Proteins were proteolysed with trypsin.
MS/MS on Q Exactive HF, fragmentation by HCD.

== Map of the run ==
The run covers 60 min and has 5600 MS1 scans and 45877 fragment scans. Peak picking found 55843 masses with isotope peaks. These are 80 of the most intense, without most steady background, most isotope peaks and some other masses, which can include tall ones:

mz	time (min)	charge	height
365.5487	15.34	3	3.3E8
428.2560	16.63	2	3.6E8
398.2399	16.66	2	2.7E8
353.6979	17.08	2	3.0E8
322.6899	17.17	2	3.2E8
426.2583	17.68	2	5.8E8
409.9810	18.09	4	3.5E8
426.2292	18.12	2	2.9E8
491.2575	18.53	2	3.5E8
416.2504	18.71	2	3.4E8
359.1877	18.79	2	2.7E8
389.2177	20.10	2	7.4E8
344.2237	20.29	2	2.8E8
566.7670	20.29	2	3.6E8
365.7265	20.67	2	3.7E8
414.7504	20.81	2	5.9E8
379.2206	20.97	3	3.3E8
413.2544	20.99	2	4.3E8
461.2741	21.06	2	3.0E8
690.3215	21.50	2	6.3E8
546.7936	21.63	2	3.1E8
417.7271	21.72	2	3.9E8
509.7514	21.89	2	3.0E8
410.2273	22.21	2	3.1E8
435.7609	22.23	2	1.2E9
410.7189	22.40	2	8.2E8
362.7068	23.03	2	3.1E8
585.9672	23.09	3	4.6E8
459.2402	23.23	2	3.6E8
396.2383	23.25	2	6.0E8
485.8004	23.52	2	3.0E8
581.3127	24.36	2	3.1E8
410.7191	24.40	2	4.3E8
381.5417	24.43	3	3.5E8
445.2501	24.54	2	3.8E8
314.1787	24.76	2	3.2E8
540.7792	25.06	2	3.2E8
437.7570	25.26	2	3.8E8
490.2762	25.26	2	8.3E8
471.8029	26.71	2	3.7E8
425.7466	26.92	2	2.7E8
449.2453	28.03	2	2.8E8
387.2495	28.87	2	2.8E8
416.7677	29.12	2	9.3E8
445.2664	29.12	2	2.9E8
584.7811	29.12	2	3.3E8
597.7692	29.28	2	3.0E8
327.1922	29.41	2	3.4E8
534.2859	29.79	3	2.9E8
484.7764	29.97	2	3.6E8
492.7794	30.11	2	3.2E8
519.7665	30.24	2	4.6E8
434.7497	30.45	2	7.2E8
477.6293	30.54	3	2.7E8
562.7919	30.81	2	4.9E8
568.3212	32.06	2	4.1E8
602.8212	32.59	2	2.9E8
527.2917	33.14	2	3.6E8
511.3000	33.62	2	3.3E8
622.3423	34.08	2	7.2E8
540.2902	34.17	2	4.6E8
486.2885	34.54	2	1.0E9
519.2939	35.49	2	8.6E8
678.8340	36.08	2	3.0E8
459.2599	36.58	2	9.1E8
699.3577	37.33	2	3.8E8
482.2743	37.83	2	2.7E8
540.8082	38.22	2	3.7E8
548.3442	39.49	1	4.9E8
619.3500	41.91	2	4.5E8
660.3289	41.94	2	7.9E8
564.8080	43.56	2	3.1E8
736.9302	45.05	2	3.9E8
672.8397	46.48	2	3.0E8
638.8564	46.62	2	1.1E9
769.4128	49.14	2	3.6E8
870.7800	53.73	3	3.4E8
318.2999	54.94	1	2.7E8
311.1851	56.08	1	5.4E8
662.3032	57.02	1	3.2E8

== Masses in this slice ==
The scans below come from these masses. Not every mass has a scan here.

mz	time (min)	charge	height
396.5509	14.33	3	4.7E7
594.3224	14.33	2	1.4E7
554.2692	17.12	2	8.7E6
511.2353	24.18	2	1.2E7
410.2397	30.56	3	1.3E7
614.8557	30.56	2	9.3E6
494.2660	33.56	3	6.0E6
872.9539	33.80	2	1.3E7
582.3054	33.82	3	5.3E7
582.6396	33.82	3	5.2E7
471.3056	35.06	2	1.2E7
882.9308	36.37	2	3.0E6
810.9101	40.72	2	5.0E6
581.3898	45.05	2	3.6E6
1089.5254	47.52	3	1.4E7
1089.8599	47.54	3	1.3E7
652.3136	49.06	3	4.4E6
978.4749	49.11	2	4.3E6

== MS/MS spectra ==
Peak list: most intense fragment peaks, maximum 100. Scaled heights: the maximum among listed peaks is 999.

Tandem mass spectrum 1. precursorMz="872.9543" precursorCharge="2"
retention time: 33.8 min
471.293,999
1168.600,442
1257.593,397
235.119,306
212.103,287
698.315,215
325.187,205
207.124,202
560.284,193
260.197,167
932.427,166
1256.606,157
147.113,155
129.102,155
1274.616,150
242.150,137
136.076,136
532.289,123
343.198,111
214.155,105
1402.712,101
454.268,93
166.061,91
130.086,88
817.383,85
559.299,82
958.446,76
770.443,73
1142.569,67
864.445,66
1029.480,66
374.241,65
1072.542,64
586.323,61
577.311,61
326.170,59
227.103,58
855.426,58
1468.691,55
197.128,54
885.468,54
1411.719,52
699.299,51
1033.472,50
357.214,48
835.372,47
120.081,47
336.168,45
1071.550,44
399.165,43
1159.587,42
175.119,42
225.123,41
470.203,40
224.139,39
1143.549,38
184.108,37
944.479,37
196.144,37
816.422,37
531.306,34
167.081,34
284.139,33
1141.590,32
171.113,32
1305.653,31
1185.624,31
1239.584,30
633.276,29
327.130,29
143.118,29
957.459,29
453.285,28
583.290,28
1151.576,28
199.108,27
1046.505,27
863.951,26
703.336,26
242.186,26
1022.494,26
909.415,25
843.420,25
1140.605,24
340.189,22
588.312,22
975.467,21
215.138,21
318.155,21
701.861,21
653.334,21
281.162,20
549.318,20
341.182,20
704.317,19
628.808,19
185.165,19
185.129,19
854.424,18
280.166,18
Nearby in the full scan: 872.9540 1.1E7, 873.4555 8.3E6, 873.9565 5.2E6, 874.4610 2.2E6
Peak annotations: y1 (147.113), y2 (260.197), y3 (374.241), y4 (471.293), y5 (586.323), y7 (770.443), y8 (885.468), y9 (1071.550), y10 (1168.600), y11 (1305.653), y11++ (653.334), y12 (1402.712), y12++ (701.861), b2 (242.150), b3 (343.198), b5 (577.311), b8 (975.467), b9 (1046.505), b10 (1159.587), b11 (1274.616), y1-H2O (129.102), y1-NH3 (130.086), y2-H2O (242.186), y3-NH3 (357.214), y4-H2O (453.285), y4-NH3 (454.268), y10-NH3 (1151.576), b2-H2O (224.139), b2-NH3 (225.123), b3-H2O (325.187), b3-NH3 (326.170), b5-H2O (559.299), b5-NH3 (560.284), b7-NH3 (843.420), b8-H2O (957.459), b8-NH3 (958.446), b9-NH3 (1029.480), b10-H2O (1141.590), b10-NH3 (1142.569), b11-H2O (1256.606), b11-NH3 (1257.593), b11-H2O++ (628.808), b13-NH3 (1468.691), a2 (214.155), a5 (549.318), parent-H2O++ (863.951), parent-NH3++ (864.445), internal TP-CO (171.113), internal PN-CO (184.108), internal AL (185.129), internal LT-H2O (197.128), internal TP (199.108), internal PH-CO (207.124), internal PN (212.103), internal LT (215.138), internal PH (235.119), internal PW (284.139), internal TPH-H2O (318.155), internal DPN (327.130), internal TPH (336.168), internal PWD (399.165), internal PWDA (470.203), internal PWDAL (583.290), internal PHPWD (633.276), internal PWDALD (698.315), internal PHPWDA (704.317)
Suggested sequence: QLTPHPWDALDPNLK, probability 0.99

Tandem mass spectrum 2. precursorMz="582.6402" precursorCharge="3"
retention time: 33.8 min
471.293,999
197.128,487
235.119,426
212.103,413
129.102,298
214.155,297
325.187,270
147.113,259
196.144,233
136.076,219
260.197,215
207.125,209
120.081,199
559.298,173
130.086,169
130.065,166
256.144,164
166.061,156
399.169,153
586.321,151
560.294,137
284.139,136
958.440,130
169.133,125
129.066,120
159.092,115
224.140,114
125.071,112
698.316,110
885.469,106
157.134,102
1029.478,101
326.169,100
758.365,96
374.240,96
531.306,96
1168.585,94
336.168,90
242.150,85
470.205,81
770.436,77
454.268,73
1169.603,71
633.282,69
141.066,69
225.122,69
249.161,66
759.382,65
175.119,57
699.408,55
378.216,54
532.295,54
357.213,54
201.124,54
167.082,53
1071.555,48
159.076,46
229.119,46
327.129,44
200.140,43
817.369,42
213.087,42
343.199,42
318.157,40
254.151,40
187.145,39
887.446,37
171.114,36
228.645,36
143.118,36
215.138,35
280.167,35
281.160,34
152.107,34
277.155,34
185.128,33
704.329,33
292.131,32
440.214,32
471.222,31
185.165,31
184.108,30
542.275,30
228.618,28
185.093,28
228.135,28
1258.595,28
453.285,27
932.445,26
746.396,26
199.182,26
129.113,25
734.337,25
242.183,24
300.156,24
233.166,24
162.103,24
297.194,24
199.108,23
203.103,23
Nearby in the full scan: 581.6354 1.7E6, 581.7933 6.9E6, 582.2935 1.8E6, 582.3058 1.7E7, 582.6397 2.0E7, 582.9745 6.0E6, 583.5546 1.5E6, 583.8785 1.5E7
Peak annotations: y1 (147.113), y2 (260.197), y3 (374.240), y4 (471.293), y5 (586.321), y6 (699.408), y7 (770.436), y8 (885.469), y9 (1071.555), b2 (242.150), b3 (343.199), y1-H2O (129.102), y1-NH3 (130.086), y3-NH3 (357.213), y4-H2O (453.285), y4-NH3 (454.268), b2-H2O (224.140), b2-NH3 (225.122), b3-H2O (325.187), b3-NH3 (326.169), b5-H2O (559.298), b8-NH3 (958.440), b9-NH3 (1029.478), a2 (214.155), internal DAL (300.156), internal TPH-H2O (318.157), internal DPN (327.129), internal TPH (336.168), internal PWD (399.169), internal LDPN (440.214), internal PWDA (470.205), internal PHPWD (633.282), internal PWDALD (698.316), imm W (159.092)
Suggested sequence: QLTPHPWDALDPNLK via the M+1 peak, probability 0.99

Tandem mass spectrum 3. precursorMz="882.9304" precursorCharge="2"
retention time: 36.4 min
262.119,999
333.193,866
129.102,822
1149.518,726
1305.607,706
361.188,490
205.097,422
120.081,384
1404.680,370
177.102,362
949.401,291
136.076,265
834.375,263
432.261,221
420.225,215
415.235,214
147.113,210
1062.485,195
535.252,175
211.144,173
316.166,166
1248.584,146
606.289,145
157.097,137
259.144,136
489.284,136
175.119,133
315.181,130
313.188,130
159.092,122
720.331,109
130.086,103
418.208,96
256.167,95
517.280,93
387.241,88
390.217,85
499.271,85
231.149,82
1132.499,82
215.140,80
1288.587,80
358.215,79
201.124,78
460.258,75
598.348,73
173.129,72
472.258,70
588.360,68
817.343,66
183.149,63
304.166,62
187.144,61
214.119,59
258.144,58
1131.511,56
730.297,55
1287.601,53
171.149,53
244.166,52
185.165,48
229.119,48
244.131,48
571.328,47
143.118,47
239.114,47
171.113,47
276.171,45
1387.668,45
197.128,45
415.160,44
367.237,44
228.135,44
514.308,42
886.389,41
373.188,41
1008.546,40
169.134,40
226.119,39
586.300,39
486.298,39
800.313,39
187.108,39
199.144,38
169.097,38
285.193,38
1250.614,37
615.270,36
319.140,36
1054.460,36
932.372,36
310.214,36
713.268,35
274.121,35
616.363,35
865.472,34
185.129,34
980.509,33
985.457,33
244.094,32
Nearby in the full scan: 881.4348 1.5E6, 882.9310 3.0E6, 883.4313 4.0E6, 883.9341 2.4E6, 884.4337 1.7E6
Peak annotations: y1 (147.113), y2 (333.193), y3 (420.225), y4 (535.252), y5 (606.289), y6 (720.331), y7 (834.375), y8 (949.401), y9 (1062.485), y10 (1149.518), y11 (1248.584), y12 (1305.607), y13 (1404.680), b2 (205.097), b3 (262.119), b4 (361.188), b5 (460.258), b6 (517.280), y1-H2O (129.102), y1-NH3 (130.086), y2-H2O (315.181), y2-NH3 (316.166), y7-NH3 (817.343), y8-NH3 (932.372), y10-H2O (1131.511), y10-NH3 (1132.499), y12-H2O (1287.601), y12-NH3 (1288.587), b6-H2O (499.271), a2 (177.102), a5 (432.261), a6 (489.284), internal GV (157.097), internal VS-H2O (169.097), internal VV-CO (171.149), internal SL-CO (173.129), internal VS (187.108), internal VV (199.144), internal SL (201.124), internal GVS-H2O (226.119), internal LD (229.119), internal GVS (244.131), internal GVV (256.167), internal SW (274.121), internal FGV (304.166), internal GVVG (313.188), internal DNNA (415.160), imm F (120.081), imm W (159.092)
Suggested sequence: GFGVVGVSLDNNADSWK, probability 0.99

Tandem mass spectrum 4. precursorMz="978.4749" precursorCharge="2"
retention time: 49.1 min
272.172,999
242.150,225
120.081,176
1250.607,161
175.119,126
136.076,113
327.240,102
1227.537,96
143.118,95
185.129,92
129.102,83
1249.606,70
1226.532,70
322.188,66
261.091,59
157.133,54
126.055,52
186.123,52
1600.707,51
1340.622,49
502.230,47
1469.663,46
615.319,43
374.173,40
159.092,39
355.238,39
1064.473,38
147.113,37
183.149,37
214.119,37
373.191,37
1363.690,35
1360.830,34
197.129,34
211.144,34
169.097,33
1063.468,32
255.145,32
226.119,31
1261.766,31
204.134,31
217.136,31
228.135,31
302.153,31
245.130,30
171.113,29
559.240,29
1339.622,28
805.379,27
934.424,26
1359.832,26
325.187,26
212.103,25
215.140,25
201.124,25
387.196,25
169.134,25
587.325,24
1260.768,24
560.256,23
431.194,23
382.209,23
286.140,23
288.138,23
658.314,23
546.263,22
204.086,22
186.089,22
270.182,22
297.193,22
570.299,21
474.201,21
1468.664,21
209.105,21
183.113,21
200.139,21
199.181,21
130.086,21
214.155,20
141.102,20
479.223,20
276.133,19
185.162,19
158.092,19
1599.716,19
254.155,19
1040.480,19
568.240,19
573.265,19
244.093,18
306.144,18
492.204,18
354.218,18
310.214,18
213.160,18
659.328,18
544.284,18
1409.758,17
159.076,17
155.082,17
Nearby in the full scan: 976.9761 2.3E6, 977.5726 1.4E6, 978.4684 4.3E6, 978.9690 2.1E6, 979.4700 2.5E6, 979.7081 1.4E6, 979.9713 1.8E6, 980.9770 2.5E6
Peak annotations: y1 (175.119), y2 (272.172), y3 (387.196), y4 (502.230), y5 (559.240), y6 (658.314), y7 (805.379), y8 (934.424), y9 (1063.468), y10 (1226.532), y11 (1339.622), y12 (1468.664), y13 (1599.716), b2 (185.129), b3 (242.150), b4 (355.238), b6 (615.319), y1-NH3 (158.092), y2-NH3 (255.145), a2 (157.133), a3 (214.155), a4 (327.240), a6 (587.325), internal GI-CO (143.118), internal GI (171.113), internal IM-CO (217.136), internal IM (245.130), internal ME (261.091), internal GIM (302.153), internal AGIM (373.191), internal IME (374.173), internal GIME (431.194), imm F (120.081), imm Y (136.076), y9 M+1 (1064.473), y10 M+1 (1227.537), y11 M+1 (1340.622), y12 M+1 (1469.663), y13 M+1 (1600.707)
Suggested sequence: LAGIMEIYEEFVGDDPR via the M+2 peak, probability 0.90

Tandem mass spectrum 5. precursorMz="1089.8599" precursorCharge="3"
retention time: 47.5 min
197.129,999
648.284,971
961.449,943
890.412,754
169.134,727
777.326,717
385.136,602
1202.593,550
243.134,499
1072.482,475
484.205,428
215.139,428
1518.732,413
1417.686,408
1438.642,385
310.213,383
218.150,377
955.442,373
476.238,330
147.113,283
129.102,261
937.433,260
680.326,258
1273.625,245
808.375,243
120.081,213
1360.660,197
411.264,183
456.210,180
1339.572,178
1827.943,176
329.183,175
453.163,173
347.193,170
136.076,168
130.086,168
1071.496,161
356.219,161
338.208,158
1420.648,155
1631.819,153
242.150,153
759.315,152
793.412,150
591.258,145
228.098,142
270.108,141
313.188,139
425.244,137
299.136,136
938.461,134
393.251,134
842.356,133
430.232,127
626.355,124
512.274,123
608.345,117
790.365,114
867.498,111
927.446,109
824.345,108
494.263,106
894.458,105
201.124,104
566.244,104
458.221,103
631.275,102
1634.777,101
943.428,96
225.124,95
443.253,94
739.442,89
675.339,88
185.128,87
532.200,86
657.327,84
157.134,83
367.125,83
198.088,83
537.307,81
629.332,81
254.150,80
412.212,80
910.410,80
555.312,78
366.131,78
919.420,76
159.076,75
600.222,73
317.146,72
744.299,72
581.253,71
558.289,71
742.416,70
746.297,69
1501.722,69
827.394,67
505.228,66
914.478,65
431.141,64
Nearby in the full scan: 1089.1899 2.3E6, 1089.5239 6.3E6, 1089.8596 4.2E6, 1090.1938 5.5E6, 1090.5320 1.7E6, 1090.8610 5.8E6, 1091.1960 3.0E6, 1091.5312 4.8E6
Peak annotations: y1 (147.113), y2 (218.150), y3 (347.193), y4 (476.238), y5 (591.258), y6 (648.284), y7 (777.326), y8 (890.412), y9 (961.449), y11 (1202.593), y12 (1273.625), y13 (1360.660), y14 (1417.686), y15 (1518.732), y16 (1631.819), y18 (1827.943), y18++ (914.478), b2 (243.134), b3 (356.219), b4 (443.253), b7 (808.375), b8 (955.442), b12 (1339.572), b13 (1438.642), b15 (1634.777), y1-H2O (129.102), y1-NH3 (130.086), y2-NH3 (201.124), y3-H2O (329.183), y4-H2O (458.221), y7-H2O (759.315), y10-H2O (1071.496), y10-NH3 (1072.482), b2-H2O (225.124), b3-H2O (338.208), b4-H2O (425.244), b5-H2O (512.274), b6-H2O (675.339), b7-H2O (790.365), b8-H2O (937.433), a2 (215.139), a8 (927.446), internal AL-CO (157.134), internal TG (159.076), internal VP-CO (169.134), internal AL (185.128), internal VP (197.129), internal LQ (242.150), internal PGD (270.108), internal PVI (310.213), internal ALQ (313.188), internal TGSA (317.146), internal SYD (366.131), internal PGDD (385.136), internal PVIT (411.264), internal EGDE (431.141), internal SSYD (453.163), internal PGDDV (484.205), internal PVITGS (555.312), imm F (120.081), imm Y (136.076)
Suggested sequence: ELLSSYDFPGDDVPVITGSALQALEGDEEAK via the M+2 peak, probability 0.99

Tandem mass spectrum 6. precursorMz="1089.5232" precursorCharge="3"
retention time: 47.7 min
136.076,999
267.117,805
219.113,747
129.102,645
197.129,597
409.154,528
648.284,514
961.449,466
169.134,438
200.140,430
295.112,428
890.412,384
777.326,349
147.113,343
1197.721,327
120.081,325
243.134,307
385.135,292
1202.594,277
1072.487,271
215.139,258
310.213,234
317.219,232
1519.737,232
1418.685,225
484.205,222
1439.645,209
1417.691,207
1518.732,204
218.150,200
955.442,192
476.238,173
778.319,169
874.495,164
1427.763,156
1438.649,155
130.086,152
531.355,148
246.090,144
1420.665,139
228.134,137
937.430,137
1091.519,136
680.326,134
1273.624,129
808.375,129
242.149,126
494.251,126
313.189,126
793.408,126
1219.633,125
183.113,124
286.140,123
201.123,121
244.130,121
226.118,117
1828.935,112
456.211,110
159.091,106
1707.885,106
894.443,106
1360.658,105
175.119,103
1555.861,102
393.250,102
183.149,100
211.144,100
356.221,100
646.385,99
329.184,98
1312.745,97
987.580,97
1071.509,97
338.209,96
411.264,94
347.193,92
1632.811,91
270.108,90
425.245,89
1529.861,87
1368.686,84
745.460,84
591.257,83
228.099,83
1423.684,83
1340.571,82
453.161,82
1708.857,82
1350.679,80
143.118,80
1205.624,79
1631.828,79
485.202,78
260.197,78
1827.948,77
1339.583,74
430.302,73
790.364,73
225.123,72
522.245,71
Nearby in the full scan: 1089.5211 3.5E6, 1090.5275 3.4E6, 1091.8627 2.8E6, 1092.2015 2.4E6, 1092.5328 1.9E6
Peak annotations: y1 (147.113), y2 (218.150), y3 (347.193), y4 (476.238), y5 (591.257), y6 (648.284), y7 (777.326), y8 (890.412), y9 (961.449), y11 (1202.594), y12 (1273.624), y13 (1360.658), y14 (1417.691), y15 (1518.732), y16 (1631.828), y18 (1827.948), b2 (243.134), b3 (356.221), b7 (808.375), b8 (955.442), b12 (1339.583), b13 (1438.649), y1-H2O (129.102), y1-NH3 (130.086), y2-H2O (200.140), y2-NH3 (201.123), y3-H2O (329.184), y10-H2O (1071.509), y10-NH3 (1072.487), b2-H2O (225.123), b3-H2O (338.209), b4-H2O (425.245), b7-H2O (790.364), b8-H2O (937.430), b10-H2O (1091.519), a2 (215.139), internal PGD (270.108), internal PVI (310.213), internal ALQ (313.189), internal PGDD (385.135), internal PVIT (411.264), internal SSYD (453.161), internal PGDDV (484.205), imm F (120.081), imm Y (136.076), y14 M+1 (1418.685), b13 M+1 (1439.645), y15 M+1 (1519.737)
Suggested sequence: ELLSSYDFPGDDVPVITGSALQALEGDEEAK via the M+1 peak, probability 0.99

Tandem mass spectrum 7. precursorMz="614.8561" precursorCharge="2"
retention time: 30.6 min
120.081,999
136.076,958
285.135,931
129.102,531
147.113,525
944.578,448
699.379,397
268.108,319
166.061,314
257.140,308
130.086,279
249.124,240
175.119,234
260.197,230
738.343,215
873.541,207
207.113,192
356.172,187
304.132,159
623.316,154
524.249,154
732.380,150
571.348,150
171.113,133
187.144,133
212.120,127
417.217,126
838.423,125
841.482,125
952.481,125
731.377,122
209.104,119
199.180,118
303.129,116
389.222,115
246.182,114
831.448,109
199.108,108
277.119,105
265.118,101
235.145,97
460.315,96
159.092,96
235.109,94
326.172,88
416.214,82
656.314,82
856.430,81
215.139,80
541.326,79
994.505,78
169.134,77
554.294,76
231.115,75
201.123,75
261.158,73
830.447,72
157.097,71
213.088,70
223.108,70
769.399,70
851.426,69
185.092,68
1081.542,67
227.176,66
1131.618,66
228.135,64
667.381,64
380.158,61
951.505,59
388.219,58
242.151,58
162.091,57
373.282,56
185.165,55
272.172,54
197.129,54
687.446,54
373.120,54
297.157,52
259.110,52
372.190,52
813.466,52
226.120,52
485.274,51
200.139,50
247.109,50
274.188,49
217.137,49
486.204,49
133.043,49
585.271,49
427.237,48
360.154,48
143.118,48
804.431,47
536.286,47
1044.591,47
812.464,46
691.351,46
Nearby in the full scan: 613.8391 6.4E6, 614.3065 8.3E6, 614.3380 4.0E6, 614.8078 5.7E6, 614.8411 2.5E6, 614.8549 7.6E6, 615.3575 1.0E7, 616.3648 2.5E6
Peak annotations: y1 (147.113), y2 (260.197), y3 (373.282), y4 (460.315), y6 (687.446), y8 (873.541), y9 (944.578), y10++ (541.326), b2 (285.135), b3 (356.172), b6 (656.314), b7 (769.399), b8 (856.430), y1-H2O (129.102), y1-NH3 (130.086), b8-H2O (838.423), b9-H2O (951.505), b9-NH3 (952.481), a2 (257.140), internal ASVN (372.190), imm F (120.081)
Suggested sequence: FHASVNLSILK, probability 0.99

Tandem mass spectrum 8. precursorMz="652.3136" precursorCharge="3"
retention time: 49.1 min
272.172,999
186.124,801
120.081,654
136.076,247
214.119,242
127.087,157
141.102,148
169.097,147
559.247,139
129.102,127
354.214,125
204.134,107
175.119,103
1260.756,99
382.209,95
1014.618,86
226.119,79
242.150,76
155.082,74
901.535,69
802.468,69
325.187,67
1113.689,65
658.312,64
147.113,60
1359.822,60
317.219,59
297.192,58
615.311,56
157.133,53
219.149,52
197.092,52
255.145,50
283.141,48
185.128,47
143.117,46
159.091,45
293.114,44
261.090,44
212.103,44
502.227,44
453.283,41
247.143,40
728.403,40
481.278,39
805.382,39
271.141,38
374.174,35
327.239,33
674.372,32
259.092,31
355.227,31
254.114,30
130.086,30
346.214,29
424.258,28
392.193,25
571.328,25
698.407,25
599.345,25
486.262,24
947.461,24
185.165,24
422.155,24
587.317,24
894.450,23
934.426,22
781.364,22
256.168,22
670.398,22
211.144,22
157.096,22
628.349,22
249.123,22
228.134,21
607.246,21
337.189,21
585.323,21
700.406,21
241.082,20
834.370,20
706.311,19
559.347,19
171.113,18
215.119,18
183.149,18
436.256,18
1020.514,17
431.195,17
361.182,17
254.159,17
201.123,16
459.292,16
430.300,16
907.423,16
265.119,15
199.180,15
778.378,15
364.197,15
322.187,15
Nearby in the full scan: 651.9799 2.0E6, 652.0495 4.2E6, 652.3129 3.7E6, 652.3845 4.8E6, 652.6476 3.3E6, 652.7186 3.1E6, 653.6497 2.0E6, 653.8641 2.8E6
Peak annotations: y1 (175.119), y2 (272.172), y4 (502.227), y5 (559.247), y6 (658.312), y7 (805.382), y8 (934.426), b2 (185.128), b3 (242.150), b6 (615.311), b7 (728.403), b9 (1020.514), y2-H2O (254.159), y2-NH3 (255.145), a2 (157.133), a7 (700.406), internal IME (374.174), internal YEE (422.155), internal GIME (431.195), imm F (120.081), imm Y (136.076)
Suggested sequence: LAGIMEIYEEFVGDDPR via the M+1 peak, probability 0.99

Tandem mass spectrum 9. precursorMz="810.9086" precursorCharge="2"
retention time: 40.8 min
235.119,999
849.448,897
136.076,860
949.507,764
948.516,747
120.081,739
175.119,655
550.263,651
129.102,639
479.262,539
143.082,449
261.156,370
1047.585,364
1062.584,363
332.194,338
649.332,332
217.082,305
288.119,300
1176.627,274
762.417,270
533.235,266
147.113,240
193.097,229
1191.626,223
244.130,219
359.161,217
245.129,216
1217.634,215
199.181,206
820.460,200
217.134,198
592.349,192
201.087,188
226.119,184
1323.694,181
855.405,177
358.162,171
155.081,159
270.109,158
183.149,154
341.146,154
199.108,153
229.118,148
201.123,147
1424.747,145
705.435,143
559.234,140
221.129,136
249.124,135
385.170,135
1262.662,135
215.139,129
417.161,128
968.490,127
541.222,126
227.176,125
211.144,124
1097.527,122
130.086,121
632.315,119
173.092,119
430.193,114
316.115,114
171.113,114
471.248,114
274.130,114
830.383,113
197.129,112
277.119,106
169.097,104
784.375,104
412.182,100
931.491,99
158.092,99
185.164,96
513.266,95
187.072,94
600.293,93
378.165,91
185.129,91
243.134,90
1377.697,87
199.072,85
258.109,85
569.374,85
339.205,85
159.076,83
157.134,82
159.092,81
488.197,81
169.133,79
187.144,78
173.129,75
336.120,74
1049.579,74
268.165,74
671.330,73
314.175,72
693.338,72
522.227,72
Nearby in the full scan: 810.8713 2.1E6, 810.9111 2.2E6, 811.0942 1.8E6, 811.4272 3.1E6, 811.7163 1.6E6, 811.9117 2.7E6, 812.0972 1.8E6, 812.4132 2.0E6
Peak annotations: y1 (147.113), y2 (261.156), y3 (332.194), y4 (479.262), y5 (592.349), y6 (705.435), y7 (820.460), y8 (949.507), y9 (1062.584), y10 (1191.626), y11 (1262.662), y12 (1377.697), b2 (143.082), b3 (244.130), b4 (359.161), b5 (430.193), b6 (559.234), y1-H2O (129.102), y1-NH3 (130.086), y8-H2O (931.491), b3-H2O (226.119), b4-H2O (341.146), b5-H2O (412.182), b6-H2O (541.222), internal ATD-H2O (270.109), internal ATD (288.119), internal DAE (316.115), internal IED (358.162), internal TDAE (417.161), internal IEDL (471.248), imm F (120.081)
Suggested sequence: AATDAEIEDLLFANK, probability 0.99

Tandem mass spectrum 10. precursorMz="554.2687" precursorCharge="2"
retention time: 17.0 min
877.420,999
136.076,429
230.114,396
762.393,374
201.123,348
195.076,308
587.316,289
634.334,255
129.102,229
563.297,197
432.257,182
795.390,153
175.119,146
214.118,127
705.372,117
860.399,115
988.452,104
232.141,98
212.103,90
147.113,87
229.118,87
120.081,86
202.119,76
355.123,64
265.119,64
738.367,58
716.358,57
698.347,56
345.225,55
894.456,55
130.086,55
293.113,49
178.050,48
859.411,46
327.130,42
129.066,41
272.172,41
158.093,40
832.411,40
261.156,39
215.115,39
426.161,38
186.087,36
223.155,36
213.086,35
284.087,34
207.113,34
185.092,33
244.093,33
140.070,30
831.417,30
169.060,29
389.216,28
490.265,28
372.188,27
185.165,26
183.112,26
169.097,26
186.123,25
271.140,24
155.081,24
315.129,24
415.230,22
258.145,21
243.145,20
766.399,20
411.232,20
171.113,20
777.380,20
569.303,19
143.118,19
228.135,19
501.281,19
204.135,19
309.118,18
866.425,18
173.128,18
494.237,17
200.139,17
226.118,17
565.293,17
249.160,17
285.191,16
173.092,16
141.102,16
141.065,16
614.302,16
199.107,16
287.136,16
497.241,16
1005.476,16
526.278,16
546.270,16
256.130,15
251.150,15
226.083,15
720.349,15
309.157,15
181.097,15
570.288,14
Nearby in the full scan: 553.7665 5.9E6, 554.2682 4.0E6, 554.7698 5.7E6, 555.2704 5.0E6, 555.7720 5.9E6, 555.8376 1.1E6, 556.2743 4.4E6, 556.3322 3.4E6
Peak annotations: y1 (147.113), y2 (204.135), y3 (261.156), y4 (389.216), y5 (490.265), y6 (587.316), y7 (716.358), b2 (229.118), y1-H2O (129.102), y1-NH3 (130.086), y2-H2O (186.123), y3-H2O (243.145), y4-NH3 (372.188), y6-H2O (569.303), y6-NH3 (570.288), y7-H2O (698.347), a2 (201.123), internal TQG (287.136), imm Y (136.076)
Suggested sequence: DLYEPTQGGK, probability 0.99

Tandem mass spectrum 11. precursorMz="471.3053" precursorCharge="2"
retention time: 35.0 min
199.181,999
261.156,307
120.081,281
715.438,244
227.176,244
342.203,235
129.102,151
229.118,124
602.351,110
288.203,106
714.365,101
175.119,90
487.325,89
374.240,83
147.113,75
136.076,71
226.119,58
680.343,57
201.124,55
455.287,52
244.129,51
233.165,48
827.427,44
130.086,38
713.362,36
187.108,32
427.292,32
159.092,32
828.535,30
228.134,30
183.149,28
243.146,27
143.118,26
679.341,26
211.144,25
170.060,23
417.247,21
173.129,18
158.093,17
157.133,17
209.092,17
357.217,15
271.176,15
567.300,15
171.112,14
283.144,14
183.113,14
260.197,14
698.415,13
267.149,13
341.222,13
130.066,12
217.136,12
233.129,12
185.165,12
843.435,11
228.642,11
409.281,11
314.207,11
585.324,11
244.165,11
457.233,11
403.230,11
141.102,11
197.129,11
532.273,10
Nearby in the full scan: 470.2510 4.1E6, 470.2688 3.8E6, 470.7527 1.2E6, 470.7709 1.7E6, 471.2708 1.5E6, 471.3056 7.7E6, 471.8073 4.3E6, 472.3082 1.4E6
Peak annotations: y1 (147.113), y2 (261.156), y3 (374.240), y4 (487.325), y4++ (244.165), y5 (602.351), y6 (715.438), b2 (227.176), b4 (455.287), y1-H2O (129.102), y1-NH3 (130.086), y2-H2O (243.146), y2-NH3 (244.129), y3-NH3 (357.217), y5-NH3 (585.324), y6-NH3 (698.415), a2 (199.181), a4 (427.292), internal ID-CO (201.124), internal IN (228.134), internal ID (229.118), internal LID (342.203)
Suggested sequence: ILIDIINK, probability 0.99

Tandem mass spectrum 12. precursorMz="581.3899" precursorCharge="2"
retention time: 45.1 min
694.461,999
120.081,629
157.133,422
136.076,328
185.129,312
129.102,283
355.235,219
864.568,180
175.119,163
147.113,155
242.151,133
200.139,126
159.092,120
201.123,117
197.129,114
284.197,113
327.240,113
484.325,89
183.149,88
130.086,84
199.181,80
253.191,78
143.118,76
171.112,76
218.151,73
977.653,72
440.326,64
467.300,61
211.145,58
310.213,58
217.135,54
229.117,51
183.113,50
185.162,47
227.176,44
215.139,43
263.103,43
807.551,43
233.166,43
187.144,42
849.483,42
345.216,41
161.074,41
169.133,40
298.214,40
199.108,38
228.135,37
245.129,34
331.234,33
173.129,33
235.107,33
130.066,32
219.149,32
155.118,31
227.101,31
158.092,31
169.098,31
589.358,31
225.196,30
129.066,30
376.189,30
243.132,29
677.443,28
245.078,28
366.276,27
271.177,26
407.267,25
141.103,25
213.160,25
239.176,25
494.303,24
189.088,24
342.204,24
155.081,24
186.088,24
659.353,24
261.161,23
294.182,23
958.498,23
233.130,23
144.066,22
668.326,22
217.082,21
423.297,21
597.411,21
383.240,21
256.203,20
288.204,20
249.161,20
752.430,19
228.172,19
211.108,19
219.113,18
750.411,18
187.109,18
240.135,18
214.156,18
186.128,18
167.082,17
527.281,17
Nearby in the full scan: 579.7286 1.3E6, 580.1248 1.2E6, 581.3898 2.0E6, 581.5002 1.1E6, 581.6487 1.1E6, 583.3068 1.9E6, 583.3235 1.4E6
Peak annotations: y1 (175.119), y2 (288.204), y4 (484.325), y5 (597.411), y6 (694.461), y7 (807.551), y8 (864.568), y9 (977.653), b2 (185.129), b3 (298.214), b4 (355.235), y1-NH3 (158.092), y2-NH3 (271.177), y4-NH3 (467.300), y6-NH3 (677.443), a2 (157.133), a4 (327.240), internal ALG (242.151), internal LGI (284.197), internal LPV (310.213), internal PLPV (407.267), internal LPVL (423.297)
Suggested sequence: LALGIPLPVLR, probability 0.99

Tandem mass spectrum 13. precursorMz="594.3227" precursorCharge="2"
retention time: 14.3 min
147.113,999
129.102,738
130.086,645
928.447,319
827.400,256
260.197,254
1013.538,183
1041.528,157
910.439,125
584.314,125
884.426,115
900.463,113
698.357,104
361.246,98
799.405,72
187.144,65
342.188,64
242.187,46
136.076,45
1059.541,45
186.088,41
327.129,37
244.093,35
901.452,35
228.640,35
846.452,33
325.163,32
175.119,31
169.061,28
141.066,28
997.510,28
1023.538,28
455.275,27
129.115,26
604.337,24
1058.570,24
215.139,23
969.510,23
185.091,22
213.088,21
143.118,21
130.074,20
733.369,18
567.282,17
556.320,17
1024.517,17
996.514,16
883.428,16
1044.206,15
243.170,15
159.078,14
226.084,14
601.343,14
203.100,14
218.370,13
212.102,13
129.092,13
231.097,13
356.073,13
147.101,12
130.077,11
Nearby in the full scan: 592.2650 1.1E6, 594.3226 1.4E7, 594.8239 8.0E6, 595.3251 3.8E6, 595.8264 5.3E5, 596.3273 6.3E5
Peak annotations: y1 (147.113), y2 (260.197), y3 (361.246), y5 (604.337), y6 (733.369), y7 (846.452), b2 (186.088), b3 (342.188), b4 (455.275), b5 (584.314), b6 (698.357), b7 (827.400), b8 (928.447), b9 (1041.528), y1-H2O (129.102), y1-NH3 (130.086), y2-H2O (242.187), y2-NH3 (243.170), b2-NH3 (169.061), b3-NH3 (325.163), b5-NH3 (567.282), b8-H2O (910.439), b9-NH3 (1024.517), a5 (556.320), a7 (799.405), a9 (1013.538), internal TL-CO (187.144), internal ET-CO (203.100), internal ET-H2O (213.088), internal TL (215.139), internal EN-H2O (226.084), internal ET (231.097), internal EN (244.093), imm R (129.115)
Suggested sequence: ANRLENETLK, probability 0.99

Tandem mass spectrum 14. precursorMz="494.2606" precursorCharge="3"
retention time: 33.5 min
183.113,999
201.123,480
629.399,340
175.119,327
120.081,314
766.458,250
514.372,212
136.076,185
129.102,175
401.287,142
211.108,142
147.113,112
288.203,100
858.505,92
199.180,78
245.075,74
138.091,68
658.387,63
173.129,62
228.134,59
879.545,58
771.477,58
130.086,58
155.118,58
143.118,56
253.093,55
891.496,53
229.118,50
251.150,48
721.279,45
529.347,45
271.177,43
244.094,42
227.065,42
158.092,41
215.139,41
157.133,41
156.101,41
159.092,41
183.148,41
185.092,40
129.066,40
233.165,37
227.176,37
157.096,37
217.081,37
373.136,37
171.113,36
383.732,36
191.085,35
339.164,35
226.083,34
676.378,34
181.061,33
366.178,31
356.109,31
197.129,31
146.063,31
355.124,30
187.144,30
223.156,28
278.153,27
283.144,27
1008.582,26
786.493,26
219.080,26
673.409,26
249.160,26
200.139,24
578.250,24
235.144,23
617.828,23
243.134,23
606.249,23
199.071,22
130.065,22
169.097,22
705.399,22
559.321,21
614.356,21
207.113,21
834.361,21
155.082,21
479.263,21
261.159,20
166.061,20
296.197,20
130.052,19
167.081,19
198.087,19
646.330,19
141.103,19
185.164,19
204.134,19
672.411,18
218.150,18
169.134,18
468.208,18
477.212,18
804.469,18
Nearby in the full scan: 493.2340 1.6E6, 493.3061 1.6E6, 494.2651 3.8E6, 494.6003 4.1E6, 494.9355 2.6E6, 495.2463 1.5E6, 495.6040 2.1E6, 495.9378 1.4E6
Peak annotations: y1 (175.119), y2 (288.203), y3 (401.287), y4 (514.372), y5 (629.399), y6 (766.458), y6++ (383.732), y7 (879.545), y8 (1008.582), b2 (229.118), y1-NH3 (158.092), y2-NH3 (271.177), y10-H2O++ (617.828), b2-H2O (211.108), b7-H2O (834.361), a2 (201.123), internal LHD (366.178), internal LHDI (479.263)
Suggested sequence: EVQ[+0.9840]DELHDILLR, probability 0.75 / EVQDELHDILLR via the M+1 peak, probability 0.15
The 1 Da shift has two readings: isotope or deamidation.

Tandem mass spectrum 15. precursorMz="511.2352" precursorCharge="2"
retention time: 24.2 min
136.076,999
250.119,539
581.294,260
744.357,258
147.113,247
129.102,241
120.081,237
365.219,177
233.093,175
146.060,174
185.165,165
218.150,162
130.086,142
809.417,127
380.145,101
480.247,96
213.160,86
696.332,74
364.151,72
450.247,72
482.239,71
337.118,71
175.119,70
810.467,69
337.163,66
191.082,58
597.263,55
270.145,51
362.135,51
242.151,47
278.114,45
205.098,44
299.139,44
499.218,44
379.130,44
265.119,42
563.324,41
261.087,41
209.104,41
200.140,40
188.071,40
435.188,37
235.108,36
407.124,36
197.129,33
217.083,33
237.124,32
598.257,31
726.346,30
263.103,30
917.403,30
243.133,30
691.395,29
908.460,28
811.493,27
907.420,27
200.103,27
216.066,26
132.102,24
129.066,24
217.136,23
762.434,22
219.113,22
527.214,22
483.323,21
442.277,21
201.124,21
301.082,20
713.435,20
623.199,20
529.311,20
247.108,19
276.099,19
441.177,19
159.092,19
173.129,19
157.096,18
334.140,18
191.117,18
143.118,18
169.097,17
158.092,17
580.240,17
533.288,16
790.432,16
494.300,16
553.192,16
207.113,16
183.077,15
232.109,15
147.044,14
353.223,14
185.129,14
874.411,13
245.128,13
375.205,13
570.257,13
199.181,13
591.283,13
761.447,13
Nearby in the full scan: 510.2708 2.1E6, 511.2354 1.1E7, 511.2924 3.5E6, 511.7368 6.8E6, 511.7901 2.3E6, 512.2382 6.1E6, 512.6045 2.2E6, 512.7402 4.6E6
Peak annotations: y1 (147.113), y2 (218.150), y3 (365.219), y4 (480.247), y5 (581.294), y6 (744.357), y7 (907.420), b2 (278.114), b3 (441.177), y1-H2O (129.102), y1-NH3 (130.086), y2-H2O (200.140), y2-NH3 (201.124), y6-H2O (726.346), b2-NH3 (261.087), a2 (250.119), internal FA-CO (191.117), internal TD (217.083), internal FA (219.113), internal DF-CO (235.108), internal YT-CO (237.124), internal YT-H2O (247.108), internal DF (263.103), internal YT (265.119), internal DFA (334.140), internal YTD-H2O (362.135), internal TDF (364.151), internal YTD (380.145), internal TDFA (435.188), internal YTDF (527.214), imm F (120.081), imm Y (136.076)
Suggested sequence: NYYTDFAK, probability 0.99

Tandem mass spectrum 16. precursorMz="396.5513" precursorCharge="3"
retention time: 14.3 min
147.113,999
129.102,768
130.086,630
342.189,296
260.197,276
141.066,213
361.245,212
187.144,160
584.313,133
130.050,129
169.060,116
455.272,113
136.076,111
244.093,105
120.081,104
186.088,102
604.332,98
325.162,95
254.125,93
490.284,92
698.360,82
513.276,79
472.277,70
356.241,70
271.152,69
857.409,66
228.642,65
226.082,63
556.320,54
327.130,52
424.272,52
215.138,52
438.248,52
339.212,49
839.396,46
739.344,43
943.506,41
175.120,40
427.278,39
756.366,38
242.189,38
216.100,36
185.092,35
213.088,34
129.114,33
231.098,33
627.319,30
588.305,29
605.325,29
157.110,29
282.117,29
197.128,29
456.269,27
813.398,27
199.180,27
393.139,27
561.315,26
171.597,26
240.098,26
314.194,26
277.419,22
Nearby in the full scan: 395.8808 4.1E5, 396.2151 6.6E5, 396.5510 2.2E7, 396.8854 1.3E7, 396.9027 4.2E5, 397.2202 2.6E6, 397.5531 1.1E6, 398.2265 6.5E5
The same neutral mass as scan 13, at another charge and at about the same time. The peaks in common include that scan's b3, b4, b5, b6, y1, y2, y3 and y5.
Peak annotations: y1 (147.113), y2 (260.197), y3 (361.245), y4 (490.284), y5 (604.332), b2 (186.088), b3 (342.189), b3++ (171.597), b4 (455.272), b5 (584.313), b6 (698.360), y1-H2O (129.102), y1-NH3 (130.086), y4-H2O (472.277), b2-NH3 (169.060), b3-NH3 (325.162), b4-NH3 (438.248), a3 (314.194), a4 (427.278), a5 (556.320), internal TL-CO (187.144), internal TL-H2O (197.128), internal ET-H2O (213.088), internal TL (215.138), internal EN-CO (216.100), internal EN-H2O (226.082), internal ET (231.098), internal EN (244.093), internal NR (271.152), internal NRLE (513.276), imm R (129.114)
Suggested sequence: ANRLENETLK, probability 0.99

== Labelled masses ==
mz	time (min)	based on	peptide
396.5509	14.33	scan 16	ANRLENETLK
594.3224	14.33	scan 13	ANRLENETLK
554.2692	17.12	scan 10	DLYEPTQGGK
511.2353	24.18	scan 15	NYYTDFAK
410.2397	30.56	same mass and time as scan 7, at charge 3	FHASVNLSILK
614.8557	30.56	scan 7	FHASVNLSILK
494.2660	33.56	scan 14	EVQ[+0.9840]DELHDILLR (uncertain)
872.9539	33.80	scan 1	QLTPHPWDALDPNLK
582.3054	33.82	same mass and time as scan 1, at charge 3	QLTPHPWDALDPNLK
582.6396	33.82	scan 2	QLTPHPWDALDPNLK via the M+1 peak
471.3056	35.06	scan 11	ILIDIINK
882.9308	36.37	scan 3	GFGVVGVSLDNNADSWK
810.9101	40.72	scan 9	AATDAEIEDLLFANK
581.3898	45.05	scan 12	LALGIPLPVLR
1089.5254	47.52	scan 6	ELLSSYDFPGDDVPVITGSALQALEGDEEAK via the M+1 peak
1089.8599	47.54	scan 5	ELLSSYDFPGDDVPVITGSALQALEGDEEAK via the M+2 peak
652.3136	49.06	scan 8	LAGIMEIYEEFVGDDPR via the M+1 peak
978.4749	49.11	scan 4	LAGIMEIYEEFVGDDPR via the M+2 peak